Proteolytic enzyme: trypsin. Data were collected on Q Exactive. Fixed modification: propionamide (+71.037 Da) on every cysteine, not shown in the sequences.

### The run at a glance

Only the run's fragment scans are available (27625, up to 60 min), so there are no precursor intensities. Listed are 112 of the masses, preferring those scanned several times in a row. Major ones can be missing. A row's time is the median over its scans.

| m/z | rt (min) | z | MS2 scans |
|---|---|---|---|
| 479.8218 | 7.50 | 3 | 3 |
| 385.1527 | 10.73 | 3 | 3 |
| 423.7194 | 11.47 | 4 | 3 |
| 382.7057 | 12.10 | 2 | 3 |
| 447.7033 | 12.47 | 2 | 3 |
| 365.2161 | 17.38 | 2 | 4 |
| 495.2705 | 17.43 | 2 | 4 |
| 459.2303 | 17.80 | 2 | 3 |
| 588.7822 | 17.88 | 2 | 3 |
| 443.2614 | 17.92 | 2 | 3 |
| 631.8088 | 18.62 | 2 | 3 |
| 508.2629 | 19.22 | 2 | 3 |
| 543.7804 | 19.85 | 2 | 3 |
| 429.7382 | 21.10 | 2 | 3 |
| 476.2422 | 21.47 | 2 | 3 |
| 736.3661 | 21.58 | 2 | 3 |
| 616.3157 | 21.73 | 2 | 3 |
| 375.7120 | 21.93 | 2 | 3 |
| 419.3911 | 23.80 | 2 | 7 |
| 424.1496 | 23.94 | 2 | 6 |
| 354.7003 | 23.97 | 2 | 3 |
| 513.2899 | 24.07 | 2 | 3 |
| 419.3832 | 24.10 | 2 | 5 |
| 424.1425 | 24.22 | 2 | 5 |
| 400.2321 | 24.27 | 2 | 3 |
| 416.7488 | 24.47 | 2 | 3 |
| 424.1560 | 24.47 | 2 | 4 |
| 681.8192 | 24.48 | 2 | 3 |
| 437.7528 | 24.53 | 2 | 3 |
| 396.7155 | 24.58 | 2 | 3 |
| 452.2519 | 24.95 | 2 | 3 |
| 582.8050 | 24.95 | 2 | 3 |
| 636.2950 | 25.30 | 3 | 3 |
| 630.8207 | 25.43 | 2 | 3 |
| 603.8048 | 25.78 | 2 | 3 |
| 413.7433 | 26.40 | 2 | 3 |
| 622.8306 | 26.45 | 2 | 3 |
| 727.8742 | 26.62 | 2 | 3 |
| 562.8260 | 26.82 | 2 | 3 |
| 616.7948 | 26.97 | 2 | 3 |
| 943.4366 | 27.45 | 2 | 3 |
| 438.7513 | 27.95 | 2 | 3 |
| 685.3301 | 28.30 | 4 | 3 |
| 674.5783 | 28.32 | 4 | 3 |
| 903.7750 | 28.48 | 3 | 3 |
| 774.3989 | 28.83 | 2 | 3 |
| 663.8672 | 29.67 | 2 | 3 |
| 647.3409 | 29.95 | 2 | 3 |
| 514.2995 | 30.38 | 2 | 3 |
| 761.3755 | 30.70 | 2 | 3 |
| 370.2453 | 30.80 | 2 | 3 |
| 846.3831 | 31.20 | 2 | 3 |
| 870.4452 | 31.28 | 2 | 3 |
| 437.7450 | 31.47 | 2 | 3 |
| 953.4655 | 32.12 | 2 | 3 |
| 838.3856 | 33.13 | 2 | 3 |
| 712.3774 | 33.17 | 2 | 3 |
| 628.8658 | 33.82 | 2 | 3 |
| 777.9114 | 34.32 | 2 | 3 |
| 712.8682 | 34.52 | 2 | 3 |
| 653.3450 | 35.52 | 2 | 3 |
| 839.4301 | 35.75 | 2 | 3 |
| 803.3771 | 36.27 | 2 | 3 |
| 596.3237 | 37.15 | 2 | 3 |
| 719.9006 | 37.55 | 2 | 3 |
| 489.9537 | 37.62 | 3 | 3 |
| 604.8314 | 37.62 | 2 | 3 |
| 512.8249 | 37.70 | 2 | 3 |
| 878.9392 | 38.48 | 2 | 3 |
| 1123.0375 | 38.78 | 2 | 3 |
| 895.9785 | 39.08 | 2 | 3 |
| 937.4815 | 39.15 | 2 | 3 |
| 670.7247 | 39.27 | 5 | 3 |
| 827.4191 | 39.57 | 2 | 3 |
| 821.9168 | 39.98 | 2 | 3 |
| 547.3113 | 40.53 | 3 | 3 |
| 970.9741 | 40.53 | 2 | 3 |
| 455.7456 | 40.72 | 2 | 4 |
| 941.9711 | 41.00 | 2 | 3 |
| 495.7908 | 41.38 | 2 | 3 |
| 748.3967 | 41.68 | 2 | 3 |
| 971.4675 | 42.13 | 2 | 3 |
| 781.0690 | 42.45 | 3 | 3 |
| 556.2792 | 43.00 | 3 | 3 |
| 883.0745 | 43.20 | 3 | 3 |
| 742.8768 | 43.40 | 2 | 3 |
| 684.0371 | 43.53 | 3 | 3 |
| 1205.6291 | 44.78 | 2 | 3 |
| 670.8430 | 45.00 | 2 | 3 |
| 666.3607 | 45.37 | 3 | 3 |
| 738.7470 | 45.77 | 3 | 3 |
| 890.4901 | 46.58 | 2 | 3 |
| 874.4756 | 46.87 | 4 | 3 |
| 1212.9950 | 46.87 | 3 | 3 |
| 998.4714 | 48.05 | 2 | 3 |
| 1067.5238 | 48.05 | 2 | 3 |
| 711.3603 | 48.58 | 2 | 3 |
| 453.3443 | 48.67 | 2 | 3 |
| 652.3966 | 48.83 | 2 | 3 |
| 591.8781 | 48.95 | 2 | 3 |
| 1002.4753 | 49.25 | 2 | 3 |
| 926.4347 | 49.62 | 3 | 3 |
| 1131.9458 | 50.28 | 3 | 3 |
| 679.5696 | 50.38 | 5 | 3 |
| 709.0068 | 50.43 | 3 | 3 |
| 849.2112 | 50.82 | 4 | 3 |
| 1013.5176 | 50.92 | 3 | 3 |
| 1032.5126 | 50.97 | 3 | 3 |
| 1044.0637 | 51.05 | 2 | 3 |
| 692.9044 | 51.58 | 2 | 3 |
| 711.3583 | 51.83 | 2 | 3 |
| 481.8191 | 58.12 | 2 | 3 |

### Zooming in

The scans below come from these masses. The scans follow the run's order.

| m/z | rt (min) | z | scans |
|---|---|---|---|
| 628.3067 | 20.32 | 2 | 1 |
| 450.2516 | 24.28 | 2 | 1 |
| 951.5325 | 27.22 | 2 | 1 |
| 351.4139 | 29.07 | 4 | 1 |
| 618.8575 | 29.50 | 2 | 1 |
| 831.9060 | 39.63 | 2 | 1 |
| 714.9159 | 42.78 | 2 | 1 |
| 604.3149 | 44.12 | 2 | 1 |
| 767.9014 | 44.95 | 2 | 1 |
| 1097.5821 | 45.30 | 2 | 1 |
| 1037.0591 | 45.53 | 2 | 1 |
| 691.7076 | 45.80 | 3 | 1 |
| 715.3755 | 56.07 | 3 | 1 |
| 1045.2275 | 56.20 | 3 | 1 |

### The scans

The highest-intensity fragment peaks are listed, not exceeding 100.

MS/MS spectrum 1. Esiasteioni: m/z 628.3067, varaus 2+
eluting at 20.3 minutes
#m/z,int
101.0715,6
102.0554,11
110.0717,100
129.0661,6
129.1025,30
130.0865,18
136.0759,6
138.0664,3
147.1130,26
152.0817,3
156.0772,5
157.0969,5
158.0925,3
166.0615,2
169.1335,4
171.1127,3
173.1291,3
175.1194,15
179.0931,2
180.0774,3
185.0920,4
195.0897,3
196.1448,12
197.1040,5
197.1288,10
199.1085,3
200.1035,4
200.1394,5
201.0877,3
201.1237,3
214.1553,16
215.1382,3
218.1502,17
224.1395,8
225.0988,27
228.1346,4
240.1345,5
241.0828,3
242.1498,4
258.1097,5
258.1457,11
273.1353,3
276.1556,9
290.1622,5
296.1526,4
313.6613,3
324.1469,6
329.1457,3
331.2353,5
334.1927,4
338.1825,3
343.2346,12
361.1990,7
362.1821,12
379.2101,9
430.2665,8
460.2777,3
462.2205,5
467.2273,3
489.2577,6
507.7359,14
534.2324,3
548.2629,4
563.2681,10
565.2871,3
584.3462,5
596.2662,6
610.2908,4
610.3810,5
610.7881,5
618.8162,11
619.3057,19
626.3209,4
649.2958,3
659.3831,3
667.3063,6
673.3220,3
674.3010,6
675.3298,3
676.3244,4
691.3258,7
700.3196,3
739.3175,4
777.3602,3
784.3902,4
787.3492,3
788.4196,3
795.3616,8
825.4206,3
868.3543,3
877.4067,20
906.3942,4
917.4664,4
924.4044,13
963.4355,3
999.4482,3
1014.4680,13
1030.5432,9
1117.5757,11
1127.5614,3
Identified fragments:
101.0715,a1
102.0554,imm. E
110.0717,imm. H
129.1025,y1-H2O
130.0865,y1-NH3
147.1130,y1
214.1553,a2
224.1395,b2-H2O
242.1498,b2
258.1457,y2-H2O
273.1353,y5-H2O^2+
276.1556,y2
296.1526,int. HW-CO
324.1469,int. HW
361.1990,b3-H2O
362.1821,b3-NH3
379.2101,b3
462.2205,y4
507.7359,y8^2+
548.2629,b4-NH3
563.2681,y5
565.2871,b4
619.3057,prec-H2O^2+
673.3220,y6-H2O
674.3010,y6-NH3
676.3244,b5-NH3
691.3258,y6
877.4067,y7
963.4355,b8-NH3
1014.4680,y8
Matches:
  QIHWQTGEEK | confident, 99%

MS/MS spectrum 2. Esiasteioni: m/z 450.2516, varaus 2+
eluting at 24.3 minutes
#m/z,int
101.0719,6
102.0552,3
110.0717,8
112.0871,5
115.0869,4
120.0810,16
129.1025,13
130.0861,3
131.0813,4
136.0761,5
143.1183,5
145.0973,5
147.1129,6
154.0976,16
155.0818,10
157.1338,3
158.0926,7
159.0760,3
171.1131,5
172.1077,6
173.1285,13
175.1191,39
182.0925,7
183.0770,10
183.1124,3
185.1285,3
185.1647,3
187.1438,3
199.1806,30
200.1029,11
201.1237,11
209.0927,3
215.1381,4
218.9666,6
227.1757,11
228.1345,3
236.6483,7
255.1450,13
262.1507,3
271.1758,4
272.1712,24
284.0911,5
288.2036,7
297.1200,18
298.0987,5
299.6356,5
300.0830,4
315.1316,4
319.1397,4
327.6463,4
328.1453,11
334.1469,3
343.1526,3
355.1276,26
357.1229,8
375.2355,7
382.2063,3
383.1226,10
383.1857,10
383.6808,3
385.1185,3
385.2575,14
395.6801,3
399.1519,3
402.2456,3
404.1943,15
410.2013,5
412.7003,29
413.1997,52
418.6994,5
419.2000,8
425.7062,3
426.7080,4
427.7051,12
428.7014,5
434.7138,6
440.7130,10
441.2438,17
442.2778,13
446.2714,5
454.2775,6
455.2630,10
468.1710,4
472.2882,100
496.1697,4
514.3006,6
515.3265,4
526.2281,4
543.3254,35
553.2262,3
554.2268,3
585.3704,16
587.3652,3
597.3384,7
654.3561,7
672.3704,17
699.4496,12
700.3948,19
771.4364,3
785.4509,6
Identified fragments:
101.0719,a1
112.0871,imm. R-NH3
158.0926,y1-NH3
172.1077,a2
175.1191,y1
182.0925,b2-H2O
183.0770,b2-NH3
200.1029,b2
228.1345,y4-NH3^2+
236.6483,y4^2+
271.1758,y2-NH3
288.2036,y2
297.1200,b3-H2O
315.1316,b3
375.2355,y3
410.2013,b4-H2O
441.2438,prec-H2O^2+
454.2775,y4-H2O
455.2630,y4-NH3
472.2882,y4
585.3704,y5
700.3948,y6
771.4364,y7
Matches:
  QADIPSIR | confident, 99%

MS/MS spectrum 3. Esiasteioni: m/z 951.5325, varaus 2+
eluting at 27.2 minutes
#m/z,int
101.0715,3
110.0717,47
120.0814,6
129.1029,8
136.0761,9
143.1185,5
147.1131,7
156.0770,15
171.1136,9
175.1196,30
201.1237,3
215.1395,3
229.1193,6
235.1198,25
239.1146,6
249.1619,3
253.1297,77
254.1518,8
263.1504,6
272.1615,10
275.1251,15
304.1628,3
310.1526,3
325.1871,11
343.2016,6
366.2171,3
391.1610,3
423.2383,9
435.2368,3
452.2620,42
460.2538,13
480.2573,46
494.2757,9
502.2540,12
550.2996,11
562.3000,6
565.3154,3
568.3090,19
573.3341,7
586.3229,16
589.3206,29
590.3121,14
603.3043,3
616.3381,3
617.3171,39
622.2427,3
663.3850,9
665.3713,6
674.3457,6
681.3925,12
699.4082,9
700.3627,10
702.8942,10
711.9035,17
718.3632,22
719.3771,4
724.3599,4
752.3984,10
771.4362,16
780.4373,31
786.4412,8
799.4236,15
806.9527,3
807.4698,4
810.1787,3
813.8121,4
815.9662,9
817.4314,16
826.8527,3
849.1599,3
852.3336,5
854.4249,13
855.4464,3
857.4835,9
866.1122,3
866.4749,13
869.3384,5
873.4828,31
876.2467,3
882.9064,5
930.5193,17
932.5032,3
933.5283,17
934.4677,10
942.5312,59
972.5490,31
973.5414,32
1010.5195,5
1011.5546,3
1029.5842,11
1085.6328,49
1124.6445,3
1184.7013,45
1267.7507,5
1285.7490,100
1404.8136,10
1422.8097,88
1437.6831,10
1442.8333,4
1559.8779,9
Identified fragments:
110.0717,imm. H
143.1185,a2
171.1136,b2
175.1196,y1
201.1237,int. VT
229.1193,int. VE
239.1146,int. HT
254.1518,b3-H2O
272.1615,b3
275.1251,int. HH
304.1628,y2
310.1526,int. TAH
325.1871,b4-H2O
343.2016,b4
452.2620,a5
460.2538,y4
480.2573,b5
573.3341,y5
589.3206,a6
617.3171,b6
665.3713,b13^2+
700.3627,b7-H2O
702.8942,y13-H2O^2+
711.9035,y13^2+
718.3632,b7
771.4362,y14-H2O^2+
780.4373,y14^2+
786.4412,y7
799.4236,b8-H2O
806.9527,y15-H2O^2+
815.9662,y15^2+
817.4314,b8
857.4835,y16-H2O^2+
866.4749,y16^2+
873.4828,y8
930.5193,b9
942.5312,prec-H2O^2+
972.5490,y9
1029.5842,b10
1085.6328,y10
1184.7013,y11
1267.7507,y12-H2O
1285.7490,y12
1404.8136,y13-H2O
1422.8097,y13
1442.8333,b14
1559.8779,y14
Matches:
  AVTAHHTVLVSNVIGVER | confident, 99%

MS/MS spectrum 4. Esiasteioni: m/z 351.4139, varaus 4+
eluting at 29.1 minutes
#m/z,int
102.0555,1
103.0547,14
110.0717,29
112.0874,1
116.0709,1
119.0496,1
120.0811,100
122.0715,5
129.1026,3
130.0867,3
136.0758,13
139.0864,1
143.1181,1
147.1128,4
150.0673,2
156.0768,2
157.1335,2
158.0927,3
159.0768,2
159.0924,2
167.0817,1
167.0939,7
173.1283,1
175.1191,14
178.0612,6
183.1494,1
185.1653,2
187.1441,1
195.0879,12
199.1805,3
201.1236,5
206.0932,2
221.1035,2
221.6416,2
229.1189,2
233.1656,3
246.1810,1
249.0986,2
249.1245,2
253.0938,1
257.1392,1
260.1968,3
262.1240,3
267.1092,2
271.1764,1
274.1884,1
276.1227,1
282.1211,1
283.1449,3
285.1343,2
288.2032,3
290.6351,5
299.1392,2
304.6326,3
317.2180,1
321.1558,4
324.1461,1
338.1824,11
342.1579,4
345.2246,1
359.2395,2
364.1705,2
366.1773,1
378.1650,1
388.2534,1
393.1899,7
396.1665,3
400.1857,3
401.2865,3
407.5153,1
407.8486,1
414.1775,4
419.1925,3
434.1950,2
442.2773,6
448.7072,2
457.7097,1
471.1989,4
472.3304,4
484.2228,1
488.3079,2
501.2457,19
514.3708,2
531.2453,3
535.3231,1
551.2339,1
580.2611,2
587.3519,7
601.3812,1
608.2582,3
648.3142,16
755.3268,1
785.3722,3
Identified fragments:
102.0555,imm. E
110.0717,imm. H
112.0874,imm. R-NH3
120.0811,imm. F
136.0758,imm. Y
158.0927,y1-NH3
167.0939,int. GH-CO
175.1191,y1
195.0879,int. GH
249.0986,int. EH-H2O
257.1392,int. HF-CO
267.1092,int. EH
285.1343,int. HF
321.1558,y2-NH3
324.1461,b3-H2O
338.1824,y2
342.1579,b3
378.1650,b6^2+
393.1899,y5^2+
396.1665,int. HFE-H2O
400.1857,y8^3+
414.1775,int. HFE
419.1925,y9^3+
448.7072,y6-H2O^2+
457.7097,y6^2+
471.1989,int. GHFE
484.2228,y3-NH3
501.2457,y3
531.2453,y7^2+
551.2339,int. HFEH
648.3142,y4
755.3268,b6
785.3722,y5
Matches:
  FGHFEHFYYR | confident, 99%

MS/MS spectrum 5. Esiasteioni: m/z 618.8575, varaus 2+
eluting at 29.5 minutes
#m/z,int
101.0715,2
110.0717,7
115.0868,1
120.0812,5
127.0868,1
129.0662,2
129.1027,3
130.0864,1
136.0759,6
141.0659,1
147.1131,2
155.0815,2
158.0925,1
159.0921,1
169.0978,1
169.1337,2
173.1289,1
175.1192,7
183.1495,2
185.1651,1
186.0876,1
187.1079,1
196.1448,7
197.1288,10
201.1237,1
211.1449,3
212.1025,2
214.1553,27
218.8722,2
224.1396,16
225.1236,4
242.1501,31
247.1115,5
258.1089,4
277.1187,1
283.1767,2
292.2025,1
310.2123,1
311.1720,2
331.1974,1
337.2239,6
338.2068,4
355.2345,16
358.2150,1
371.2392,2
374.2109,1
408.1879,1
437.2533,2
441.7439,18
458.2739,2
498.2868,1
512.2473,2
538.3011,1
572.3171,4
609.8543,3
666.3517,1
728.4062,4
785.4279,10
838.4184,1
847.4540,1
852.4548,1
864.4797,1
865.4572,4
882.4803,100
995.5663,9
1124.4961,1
Identified fragments:
101.0715,a1
127.0868,int. PG-CO
155.0815,int. PG
158.0925,y1-NH3
169.1337,int. PV-CO
175.1192,y1
183.1495,int. IP-CO
197.1288,int. PV
211.1449,int. IP
212.1025,int. PGG
214.1553,a2
224.1396,b2-H2O
225.1236,b2-NH3
242.1501,b2
311.1720,int. PGGV
337.2239,b3-H2O
338.2068,b3-NH3
355.2345,b3
371.2392,y3
441.7439,y9^2+
458.2739,y4
498.2868,y10^2+
512.2473,int. PGGVNS
572.3171,y5
609.8543,prec-H2O^2+
728.4062,y7
785.4279,y8
865.4572,y9-NH3
882.4803,y9
995.5663,y10
Matches:
  QLIPGGVNSPVR | confident, 99%

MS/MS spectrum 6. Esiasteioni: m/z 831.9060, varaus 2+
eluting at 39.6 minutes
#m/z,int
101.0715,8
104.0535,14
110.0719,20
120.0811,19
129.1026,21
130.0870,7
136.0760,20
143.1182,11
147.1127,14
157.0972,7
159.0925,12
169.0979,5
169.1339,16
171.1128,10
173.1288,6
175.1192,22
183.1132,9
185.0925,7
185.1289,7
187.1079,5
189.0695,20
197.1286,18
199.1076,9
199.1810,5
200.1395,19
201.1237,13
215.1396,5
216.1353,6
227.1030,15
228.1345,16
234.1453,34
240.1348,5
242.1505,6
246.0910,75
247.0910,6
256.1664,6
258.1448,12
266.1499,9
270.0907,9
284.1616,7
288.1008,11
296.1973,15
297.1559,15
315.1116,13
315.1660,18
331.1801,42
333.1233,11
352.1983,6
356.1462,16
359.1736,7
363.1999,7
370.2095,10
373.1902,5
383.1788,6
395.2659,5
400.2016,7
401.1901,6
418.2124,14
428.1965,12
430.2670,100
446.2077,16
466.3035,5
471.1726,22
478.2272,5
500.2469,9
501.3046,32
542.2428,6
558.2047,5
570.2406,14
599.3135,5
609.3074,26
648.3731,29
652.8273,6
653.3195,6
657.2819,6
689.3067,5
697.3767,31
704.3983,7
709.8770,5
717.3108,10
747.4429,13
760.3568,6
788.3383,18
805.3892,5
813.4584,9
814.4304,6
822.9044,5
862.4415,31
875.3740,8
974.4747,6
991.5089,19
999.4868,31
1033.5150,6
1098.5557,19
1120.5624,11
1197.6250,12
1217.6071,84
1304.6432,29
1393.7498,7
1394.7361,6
Identified fragments:
104.0535,imm. M
120.0811,imm. F
129.1026,y1-H2O
130.0870,y1-NH3
143.1182,int. GL-CO
147.1127,y1
157.0972,int. SP-CO
169.0979,int. AP
169.1339,int. PV-CO
171.1128,int. GL
173.1288,int. LS-CO
183.1132,int. LS-H2O
185.0925,int. SP
187.1079,int. VS
189.0695,b2
197.1286,int. PV
199.1076,int. PE-CO
201.1237,int. LS
216.1353,y2-H2O
227.1030,int. PE
228.1345,int. GGL
234.1453,y2
240.1348,int. GLS-H2O
246.0910,b3
258.1448,int. GLS
266.1499,int. PVS-H2O
284.1616,int. PVS
315.1660,int. GGLS
331.1801,a4
356.1462,int. PEE
359.1736,b4
418.2124,a5
428.1965,b5-H2O
430.2670,y4
446.2077,b5
471.1726,int. PEED
501.3046,y5
570.2406,int. PEEDV
609.3074,y11^2+
648.3731,y6
652.8273,y12^2+
717.3108,int. PEEDVF
747.4429,y7
822.9044,prec-H2O^2+
991.5089,y9
1120.5624,y10
1217.6071,y11
1304.6432,y12
Matches:
  MGGLSPEEDVFAPVSK | confident, 99%

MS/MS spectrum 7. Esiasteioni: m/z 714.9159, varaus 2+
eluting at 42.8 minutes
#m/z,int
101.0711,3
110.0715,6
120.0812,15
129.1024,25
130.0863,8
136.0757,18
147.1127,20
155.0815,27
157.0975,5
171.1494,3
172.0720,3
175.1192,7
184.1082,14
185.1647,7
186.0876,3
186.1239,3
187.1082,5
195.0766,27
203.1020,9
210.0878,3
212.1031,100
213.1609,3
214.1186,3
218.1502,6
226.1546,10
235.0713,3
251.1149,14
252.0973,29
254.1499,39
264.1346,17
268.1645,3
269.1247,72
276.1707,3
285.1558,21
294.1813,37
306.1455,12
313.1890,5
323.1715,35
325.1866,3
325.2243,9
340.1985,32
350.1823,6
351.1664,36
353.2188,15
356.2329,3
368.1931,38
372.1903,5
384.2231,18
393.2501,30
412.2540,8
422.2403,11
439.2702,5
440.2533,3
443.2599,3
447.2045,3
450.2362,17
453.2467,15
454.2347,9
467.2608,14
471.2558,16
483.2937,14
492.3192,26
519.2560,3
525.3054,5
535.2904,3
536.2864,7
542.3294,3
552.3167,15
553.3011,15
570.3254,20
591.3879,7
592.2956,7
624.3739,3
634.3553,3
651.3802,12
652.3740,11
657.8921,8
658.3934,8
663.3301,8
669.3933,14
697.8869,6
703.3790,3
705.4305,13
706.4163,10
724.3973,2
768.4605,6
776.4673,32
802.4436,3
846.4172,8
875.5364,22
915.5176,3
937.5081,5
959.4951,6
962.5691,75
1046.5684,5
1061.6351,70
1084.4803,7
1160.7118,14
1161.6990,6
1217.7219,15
Identified fragments:
120.0812,imm. F
129.1024,y1-H2O
130.0863,y1-NH3
147.1127,y1
155.0815,int. PG
157.0975,int. GV
184.1082,a2
186.0876,int. AN
186.1239,int. NV-CO
187.1082,int. VS
195.0766,b2-NH3
212.1031,b2
214.1186,int. NV
251.1149,b3-H2O
252.0973,b3-NH3
254.1499,int. PGV
269.1247,b3
276.1707,y2-H2O
285.1558,int. VAN
294.1813,y2
313.1890,int. NVV
340.1985,a4
350.1823,b4-H2O
351.1664,b4-NH3
353.2188,int. PGVV
368.1931,b4
372.1903,int. SVAN
384.2231,int. VANV
393.2501,y3
412.2540,int. NVVV
439.2702,a5
440.2533,int. PGVVS
450.2362,b5-NH3
467.2608,b5
492.3192,y4
536.2864,b6-H2O
591.3879,y5
657.8921,y13^2+
658.3934,y13^2+ M+1
705.4305,y6
724.3973,b8
776.4673,y7
875.5364,y8
937.5081,b10
962.5691,y9
1061.6351,y10
1160.7118,y11
1217.7219,y12
Matches:
  NPGVVSVANVVVFK | confident, 99%

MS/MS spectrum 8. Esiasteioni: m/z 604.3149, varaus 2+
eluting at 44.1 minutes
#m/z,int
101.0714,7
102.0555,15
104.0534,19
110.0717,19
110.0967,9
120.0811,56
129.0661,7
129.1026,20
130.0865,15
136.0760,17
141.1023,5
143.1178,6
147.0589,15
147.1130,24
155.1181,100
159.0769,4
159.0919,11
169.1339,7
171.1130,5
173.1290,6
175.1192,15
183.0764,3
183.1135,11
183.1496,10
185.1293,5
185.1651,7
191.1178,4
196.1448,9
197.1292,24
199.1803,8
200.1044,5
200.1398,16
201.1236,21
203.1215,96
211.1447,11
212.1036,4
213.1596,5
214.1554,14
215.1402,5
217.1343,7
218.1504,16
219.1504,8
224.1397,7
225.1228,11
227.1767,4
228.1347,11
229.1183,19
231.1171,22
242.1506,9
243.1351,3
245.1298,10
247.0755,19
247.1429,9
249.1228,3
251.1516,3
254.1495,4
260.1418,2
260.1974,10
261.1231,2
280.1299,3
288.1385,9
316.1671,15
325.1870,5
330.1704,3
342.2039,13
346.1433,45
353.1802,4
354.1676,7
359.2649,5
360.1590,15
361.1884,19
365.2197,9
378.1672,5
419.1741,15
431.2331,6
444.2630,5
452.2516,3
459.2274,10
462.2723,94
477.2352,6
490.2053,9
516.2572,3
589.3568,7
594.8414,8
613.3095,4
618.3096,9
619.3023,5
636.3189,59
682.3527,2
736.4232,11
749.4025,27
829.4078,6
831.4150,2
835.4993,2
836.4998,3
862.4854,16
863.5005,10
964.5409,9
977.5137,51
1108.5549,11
Identified fragments:
104.0534,imm. M
120.0811,imm. F
129.1026,y1-H2O
130.0865,y1-NH3
147.1130,y1
199.1803,int. LI-CO
200.1398,y2-H2O
201.1236,y2-NH3
203.1215,a2
217.1343,int. PF-CO
218.1504,y2
227.1767,int. LI
229.1183,int. DL
231.1171,b2
245.1298,int. PF
247.0755,int. MD
260.1418,int. IC-CO
288.1385,int. IC
316.1671,int. PFA
342.2039,int. DLI
346.1433,b3
360.1590,int. MDL
365.2197,y3
419.1741,int. CPF
431.2331,a4
444.2630,y4-H2O
459.2274,b4
462.2723,y4
636.3189,y5
749.4025,y6
862.4854,y7
977.5137,y8
1108.5549,y9
Matches:
  VMDLICPFAK | confident, 99%

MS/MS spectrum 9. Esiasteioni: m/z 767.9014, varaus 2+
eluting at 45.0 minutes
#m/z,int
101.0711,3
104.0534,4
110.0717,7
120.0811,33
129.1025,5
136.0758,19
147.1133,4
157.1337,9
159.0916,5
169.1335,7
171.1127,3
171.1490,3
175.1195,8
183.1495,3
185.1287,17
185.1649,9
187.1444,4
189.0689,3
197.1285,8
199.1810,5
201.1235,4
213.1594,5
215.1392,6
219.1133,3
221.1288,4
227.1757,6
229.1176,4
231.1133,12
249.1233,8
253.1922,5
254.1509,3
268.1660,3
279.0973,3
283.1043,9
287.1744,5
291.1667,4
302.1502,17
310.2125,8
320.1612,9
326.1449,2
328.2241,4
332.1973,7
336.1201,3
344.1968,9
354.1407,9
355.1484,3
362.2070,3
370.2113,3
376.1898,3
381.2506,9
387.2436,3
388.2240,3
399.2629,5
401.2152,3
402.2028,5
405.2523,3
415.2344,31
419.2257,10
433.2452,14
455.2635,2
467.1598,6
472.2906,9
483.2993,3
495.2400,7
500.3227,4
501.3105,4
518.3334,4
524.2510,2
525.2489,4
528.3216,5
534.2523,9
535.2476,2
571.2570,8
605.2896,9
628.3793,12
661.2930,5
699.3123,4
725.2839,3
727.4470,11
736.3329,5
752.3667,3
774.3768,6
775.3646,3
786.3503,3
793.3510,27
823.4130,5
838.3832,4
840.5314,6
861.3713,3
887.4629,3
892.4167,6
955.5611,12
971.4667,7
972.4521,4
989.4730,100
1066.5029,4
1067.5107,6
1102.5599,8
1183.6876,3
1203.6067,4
Identified fragments:
101.0711,imm. Q
104.0534,imm. M
120.0811,imm. F
129.1025,y1-H2O
147.1133,y1
157.1337,a2
169.1335,int. PV-CO
185.1287,b2
187.1444,int. TL-CO
189.0689,int. GM
197.1285,int. PV
215.1392,int. TL
219.1133,int. AF
221.1288,int. FT-CO
231.1133,int. FT-H2O
249.1233,int. FT
254.1509,int. PVG
291.1667,y3
302.1502,int. AFT-H2O
310.2125,int. LPV
320.1612,int. AFT
332.1973,b3
344.1968,int. FTL-H2O
362.2070,int. FTL
401.2152,y4-H2O
402.2028,y4-NH3
405.2523,a4
415.2344,b4-H2O
419.2257,y4
433.2452,b4
495.2400,y10^2+
528.3216,b5-H2O
534.2523,y5
571.2570,int. PVGMAD
605.2896,y6
736.3329,y7
793.3510,y8
892.4167,y9
971.4667,y10-H2O
972.4521,y10-NH3
989.4730,y10
1102.5599,y11
1203.6067,y12
Matches:
  LAFTLPVGMADQSGK | confident, 99%

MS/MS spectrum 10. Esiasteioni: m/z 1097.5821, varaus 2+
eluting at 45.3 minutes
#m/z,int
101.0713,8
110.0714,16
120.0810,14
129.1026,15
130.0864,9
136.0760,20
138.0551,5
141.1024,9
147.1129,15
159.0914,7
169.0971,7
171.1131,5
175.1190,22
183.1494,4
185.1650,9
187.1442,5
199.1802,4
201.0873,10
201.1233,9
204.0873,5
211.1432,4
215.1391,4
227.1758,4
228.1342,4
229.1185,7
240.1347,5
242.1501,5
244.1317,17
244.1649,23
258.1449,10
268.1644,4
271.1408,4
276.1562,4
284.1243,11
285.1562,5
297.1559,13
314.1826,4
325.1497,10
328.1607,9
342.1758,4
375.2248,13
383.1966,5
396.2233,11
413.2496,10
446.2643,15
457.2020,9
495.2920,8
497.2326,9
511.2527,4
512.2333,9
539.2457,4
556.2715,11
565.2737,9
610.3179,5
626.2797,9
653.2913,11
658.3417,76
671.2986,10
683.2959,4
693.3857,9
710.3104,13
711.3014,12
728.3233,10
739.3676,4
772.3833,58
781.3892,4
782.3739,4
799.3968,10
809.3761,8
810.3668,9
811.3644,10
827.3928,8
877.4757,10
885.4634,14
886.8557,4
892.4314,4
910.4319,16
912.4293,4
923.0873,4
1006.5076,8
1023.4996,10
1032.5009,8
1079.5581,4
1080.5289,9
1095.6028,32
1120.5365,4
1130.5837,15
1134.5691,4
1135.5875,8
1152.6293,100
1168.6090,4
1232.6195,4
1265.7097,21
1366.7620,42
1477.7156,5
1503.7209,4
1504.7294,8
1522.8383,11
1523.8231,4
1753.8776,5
Identified fragments:
129.1026,a2
130.0864,y1-NH3
147.1129,y1
171.1131,int. GL
183.1494,int. PL-CO
187.1442,int. TI-CO
199.1802,int. LI-CO
201.1233,int. VT
211.1432,int. PL
215.1391,int. TI
227.1758,int. LI
228.1342,int. IN
229.1185,int. LD
258.1449,y2-H2O
268.1644,int. IGP
271.1408,b3
276.1562,y2
284.1243,int. PDA
285.1562,int. NGL
328.1607,b4
342.1758,int. GNGL
375.2248,y3
446.2643,y4
512.2333,int. PDAVE
539.2457,b6-NH3
556.2715,b6
653.2913,b7-H2O
658.3417,y6
671.2986,b7
710.3104,b8-H2O
711.3014,b8-NH3
728.3233,b8
772.3833,y7
799.3968,a9
809.3761,b9-H2O
810.3668,b9-NH3
811.3644,b9-NH3 M+1
827.3928,b9
885.4634,y8
910.4319,b10-H2O
1023.4996,b11-H2O
1080.5289,b12-H2O
1095.6028,y10
1135.5875,y11-NH3
1152.6293,y11
1265.7097,y12
1366.7620,y13
1522.8383,y15
Matches:
  VGNGLDDGVTIGPLINPDAVEK via the M+1 peak | confident, 99%

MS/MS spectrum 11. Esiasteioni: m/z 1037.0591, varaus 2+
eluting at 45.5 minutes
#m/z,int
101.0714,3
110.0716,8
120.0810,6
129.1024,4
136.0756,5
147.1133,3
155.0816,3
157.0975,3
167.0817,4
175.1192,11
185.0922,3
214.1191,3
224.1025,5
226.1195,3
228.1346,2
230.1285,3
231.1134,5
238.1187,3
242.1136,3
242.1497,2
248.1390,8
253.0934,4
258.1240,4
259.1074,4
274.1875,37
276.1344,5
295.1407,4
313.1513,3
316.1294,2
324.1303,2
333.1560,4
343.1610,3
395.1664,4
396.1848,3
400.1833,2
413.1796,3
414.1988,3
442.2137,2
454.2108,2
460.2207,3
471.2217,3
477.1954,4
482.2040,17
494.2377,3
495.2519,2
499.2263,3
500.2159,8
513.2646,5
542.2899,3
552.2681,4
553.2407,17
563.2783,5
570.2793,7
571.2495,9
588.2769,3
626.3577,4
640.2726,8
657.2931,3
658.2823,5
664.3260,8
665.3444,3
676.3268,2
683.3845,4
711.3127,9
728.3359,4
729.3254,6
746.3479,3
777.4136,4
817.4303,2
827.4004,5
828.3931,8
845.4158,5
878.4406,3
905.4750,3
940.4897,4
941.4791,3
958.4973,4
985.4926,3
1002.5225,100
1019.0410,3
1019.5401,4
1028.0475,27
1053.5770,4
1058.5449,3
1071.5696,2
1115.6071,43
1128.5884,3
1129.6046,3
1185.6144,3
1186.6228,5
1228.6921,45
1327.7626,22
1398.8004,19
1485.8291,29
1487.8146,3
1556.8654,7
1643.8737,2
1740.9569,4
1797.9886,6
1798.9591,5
Identified fragments:
101.0714,a1
120.0810,imm. F
155.0816,int. GP
157.0975,int. PS-CO
167.0817,int. PS-H2O
175.1192,y1
185.0922,int. PS
224.1025,int. GPS-H2O
226.1195,int. PQ
242.1136,int. GPS
242.1497,int. QL
248.1390,a2
258.1240,b2-H2O
259.1074,b2-NH3
274.1875,y2
276.1344,b2
313.1513,int. GPSA
316.1294,b3-NH3
333.1560,b3
343.1610,int. PSAS
413.1796,b4-NH3
414.1988,int. PSASA
499.2263,b5-H2O
500.2159,b5-NH3
513.2646,int. PSASAV
563.2783,y5
571.2495,b6-NH3
588.2769,b6
657.2931,b7-H2O
658.2823,b7-NH3
664.3260,y6
728.3359,b8-H2O
729.3254,b8-NH3
746.3479,b8
777.4136,y7
827.4004,b9-H2O
828.3931,b9-NH3
845.4158,b9
905.4750,y8
940.4897,b10-H2O
941.4791,b10-NH3
958.4973,b10
985.4926,y9-NH3
1002.5225,y9
1028.0475,prec-H2O^2+
1053.5770,b11-H2O
1115.6071,y10
1228.6921,y11
1327.7626,y12
1398.8004,y13
1485.8291,y14
1556.8654,y15
1740.9569,y17
Matches:
  QFGPSASAVILPQLTSSDVR | confident, 99%

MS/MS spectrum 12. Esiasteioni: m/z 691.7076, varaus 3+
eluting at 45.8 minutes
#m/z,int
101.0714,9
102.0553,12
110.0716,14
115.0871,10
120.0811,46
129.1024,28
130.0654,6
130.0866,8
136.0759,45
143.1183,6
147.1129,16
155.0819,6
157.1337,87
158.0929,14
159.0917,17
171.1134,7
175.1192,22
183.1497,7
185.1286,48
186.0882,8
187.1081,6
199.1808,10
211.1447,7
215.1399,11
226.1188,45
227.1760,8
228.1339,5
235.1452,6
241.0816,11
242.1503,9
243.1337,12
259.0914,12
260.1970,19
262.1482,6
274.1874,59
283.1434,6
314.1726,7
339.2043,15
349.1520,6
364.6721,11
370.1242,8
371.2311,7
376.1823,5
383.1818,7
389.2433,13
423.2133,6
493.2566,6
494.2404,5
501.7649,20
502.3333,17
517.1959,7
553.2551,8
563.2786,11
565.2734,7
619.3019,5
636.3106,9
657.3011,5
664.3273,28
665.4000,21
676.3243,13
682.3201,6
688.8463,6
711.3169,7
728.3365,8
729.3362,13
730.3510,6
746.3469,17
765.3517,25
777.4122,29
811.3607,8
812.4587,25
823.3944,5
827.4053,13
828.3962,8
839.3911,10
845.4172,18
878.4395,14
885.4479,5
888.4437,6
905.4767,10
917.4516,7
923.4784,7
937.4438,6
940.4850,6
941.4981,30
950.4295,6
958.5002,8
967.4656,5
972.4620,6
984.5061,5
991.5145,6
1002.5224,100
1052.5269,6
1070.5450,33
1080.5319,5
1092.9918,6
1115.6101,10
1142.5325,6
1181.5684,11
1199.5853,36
Same neutral mass as scan 11, at another charge and at about the same time. The peaks in common include scan 11's y1, y2, y5, y6, y7, y8, y9 and y10.
Identified fragments:
101.0714,a1
120.0811,imm. F
158.0929,y1-NH3
175.1192,y1
274.1874,y2
339.2043,int. LPQ
371.2311,int. SAVI
493.2566,y9-NH3^2+
501.7649,y9^2+
563.2786,y5
657.3011,b7-H2O
664.3273,y6
728.3365,b8-H2O
746.3469,b8
777.4122,y7
827.4053,b9-H2O
828.3962,b9-NH3
845.4172,b9
888.4437,y8-NH3
905.4767,y8
940.4850,b10-H2O
958.5002,b10
984.5061,y9-H2O
1002.5224,y9
1115.6101,y10
Matches:
  QFGPSASAVILPQLTSSDVR | confident, 99%

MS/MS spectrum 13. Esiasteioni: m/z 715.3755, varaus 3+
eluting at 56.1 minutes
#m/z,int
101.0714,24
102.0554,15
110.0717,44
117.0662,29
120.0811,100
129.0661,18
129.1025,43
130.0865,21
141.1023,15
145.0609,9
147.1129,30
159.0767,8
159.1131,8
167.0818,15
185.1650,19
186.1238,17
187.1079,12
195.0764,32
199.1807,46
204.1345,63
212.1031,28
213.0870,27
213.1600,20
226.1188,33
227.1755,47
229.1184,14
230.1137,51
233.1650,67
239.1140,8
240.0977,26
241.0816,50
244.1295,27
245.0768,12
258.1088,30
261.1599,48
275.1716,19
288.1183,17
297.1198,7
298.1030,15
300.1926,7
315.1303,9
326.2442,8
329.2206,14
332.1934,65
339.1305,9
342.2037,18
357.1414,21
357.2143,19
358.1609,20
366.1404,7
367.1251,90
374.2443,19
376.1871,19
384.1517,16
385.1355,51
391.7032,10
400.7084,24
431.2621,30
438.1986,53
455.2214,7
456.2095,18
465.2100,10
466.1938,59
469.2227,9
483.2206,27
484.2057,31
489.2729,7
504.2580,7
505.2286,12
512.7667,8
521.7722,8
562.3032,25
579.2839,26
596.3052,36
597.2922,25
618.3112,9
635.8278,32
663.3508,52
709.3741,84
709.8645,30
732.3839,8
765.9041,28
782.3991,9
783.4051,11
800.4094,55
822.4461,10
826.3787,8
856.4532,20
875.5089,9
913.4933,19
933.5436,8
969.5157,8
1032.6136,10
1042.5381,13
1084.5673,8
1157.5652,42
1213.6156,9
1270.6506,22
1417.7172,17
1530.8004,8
Identified fragments:
101.0714,a1
102.0554,imm. E
110.0717,imm. H
117.0662,int. GS-CO
120.0811,imm. F
129.0661,int. GA
129.1025,y1-H2O
130.0865,y1-NH3
145.0609,int. GS
147.1129,y1
185.1650,int. VI-CO
186.1238,y2-H2O
187.1079,y2-NH3
199.1807,int. IL-CO
204.1345,y2
213.1600,int. VI
226.1188,int. GSV-H2O
227.1755,int. IL
229.1184,int. ID
230.1137,a2
233.1650,int. LF-CO
239.1140,int. HT
240.0977,b2-H2O
241.0816,b2-NH3
244.1295,int. GSV
245.0768,int. DE
258.1088,b2
261.1599,int. LF
275.1716,y3
297.1198,b3-H2O
298.1030,b3-NH3
300.1926,int. SVI
315.1303,b3
326.2442,int. VIL
332.1934,y4
357.2143,int. GSVI
358.1609,int. IDE
374.2443,int. ILF
376.1871,int. FID
384.1517,b4-H2O
385.1355,b4-NH3
391.7032,y8-H2O^2+
400.7084,y8^2+
431.2621,y5
469.2227,int. HTMV
483.2206,b5-H2O
484.2057,b5-NH3
489.2729,int. LFID
505.2286,int. FIDE
512.7667,y10-H2O^2+
521.7722,y10^2+
562.3032,y6
579.2839,y11^2+
596.3052,b6-H2O
597.2922,b6-NH3
635.8278,y12^2+
663.3508,y7
732.3839,b13-H2O^2+
765.9041,y14^2+
782.3991,y8-H2O
800.4094,y8
822.4461,y15^2+
856.4532,b8-H2O
913.4933,y9
1042.5381,y10
1084.5673,b10-H2O
1157.5652,y11
1213.6156,b11-H2O
1270.6506,y12
1417.7172,y13
1530.8004,y14
Matches:
  QEGSVILFIDELHTMVGAGK | confident, 99%

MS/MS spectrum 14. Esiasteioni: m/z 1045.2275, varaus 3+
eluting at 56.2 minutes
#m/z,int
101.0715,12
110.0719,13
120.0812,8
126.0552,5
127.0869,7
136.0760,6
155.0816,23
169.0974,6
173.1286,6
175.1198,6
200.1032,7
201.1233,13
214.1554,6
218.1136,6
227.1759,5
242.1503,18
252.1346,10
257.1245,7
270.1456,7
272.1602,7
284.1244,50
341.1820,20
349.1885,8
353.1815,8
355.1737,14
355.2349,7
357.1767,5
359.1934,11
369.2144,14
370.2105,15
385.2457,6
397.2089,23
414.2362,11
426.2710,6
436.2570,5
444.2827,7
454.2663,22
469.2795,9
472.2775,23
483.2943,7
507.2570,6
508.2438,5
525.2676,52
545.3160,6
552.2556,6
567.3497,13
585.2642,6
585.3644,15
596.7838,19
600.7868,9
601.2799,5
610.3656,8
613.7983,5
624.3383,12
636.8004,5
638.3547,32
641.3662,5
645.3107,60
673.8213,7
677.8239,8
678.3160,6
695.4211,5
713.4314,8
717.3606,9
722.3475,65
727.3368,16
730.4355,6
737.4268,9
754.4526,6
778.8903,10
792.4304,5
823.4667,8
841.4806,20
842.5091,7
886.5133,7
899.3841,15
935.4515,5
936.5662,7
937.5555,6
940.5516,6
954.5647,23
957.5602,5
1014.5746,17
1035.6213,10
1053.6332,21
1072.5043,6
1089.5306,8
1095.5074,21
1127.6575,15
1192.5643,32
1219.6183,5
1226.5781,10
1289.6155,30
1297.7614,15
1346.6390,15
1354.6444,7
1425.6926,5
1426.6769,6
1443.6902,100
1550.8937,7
Identified fragments:
101.0715,imm. Q
110.0719,imm. H
127.0869,int. PG-CO
155.0816,int. PG
169.0974,int. PA
173.1286,a2
200.1032,y2-H2O
201.1233,b2
214.1554,int. IQ-CO
218.1136,y2
227.1759,int. LI
242.1503,int. IQ
252.1346,int. PGP
257.1245,int. QQ
270.1456,b3-H2O
272.1602,int. LSA
284.1244,int. PAD
341.1820,b4-H2O
349.1885,int. PGPP
355.1737,y3
355.2349,int. LIQ
357.1767,int. DIQ
359.1934,b4
370.2105,int. IQQ
385.2457,int. LSAL
397.2089,int. PADI
426.2710,int. ALIQ
444.2827,a5
454.2663,b5-H2O
469.2795,int. QQIV
472.2775,b5
483.2943,int. LIQQ
525.2676,int. PADIQ
567.3497,b6-H2O
585.2642,y5
585.3644,b6
596.7838,y12^2+
636.8004,y13-NH3^2+
638.3547,int. PADIQL
645.3107,y13^2+
673.8213,y14^2+
722.3475,y15^2+
727.3368,y7
778.8903,y16^2+
823.4667,b8-H2O
841.4806,b8
899.3841,y9
954.5647,b9
1035.6213,b10-H2O
1053.6332,b10
1095.5074,y11
1192.5643,y12
1289.6155,y13
1346.6390,y14
1443.6902,y15
Matches:
  SLSALIQQIVPADIQLPGPPPVGDAATEHQA | confident, 99%

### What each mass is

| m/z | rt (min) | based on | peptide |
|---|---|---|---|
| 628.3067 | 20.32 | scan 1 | QIHWQTGEEK |
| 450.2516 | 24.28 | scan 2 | QADIPSIR |
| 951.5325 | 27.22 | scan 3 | AVTAHHTVLVSNVIGVER |
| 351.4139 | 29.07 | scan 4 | FGHFEHFYYR |
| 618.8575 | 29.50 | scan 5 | QLIPGGVNSPVR |
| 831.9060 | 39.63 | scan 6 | MGGLSPEEDVFAPVSK |
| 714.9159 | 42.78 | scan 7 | NPGVVSVANVVVFK |
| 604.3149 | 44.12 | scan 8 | VMDLICPFAK |
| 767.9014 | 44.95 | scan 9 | LAFTLPVGMADQSGK |
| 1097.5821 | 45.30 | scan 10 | VGNGLDDGVTIGPLINPDAVEK via the M+1 peak |
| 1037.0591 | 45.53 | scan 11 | QFGPSASAVILPQLTSSDVR |
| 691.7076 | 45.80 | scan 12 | QFGPSASAVILPQLTSSDVR |
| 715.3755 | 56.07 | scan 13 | QEGSVILFIDELHTMVGAGK |
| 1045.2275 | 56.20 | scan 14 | SLSALIQQIVPADIQLPGPPPVGDAATEHQA |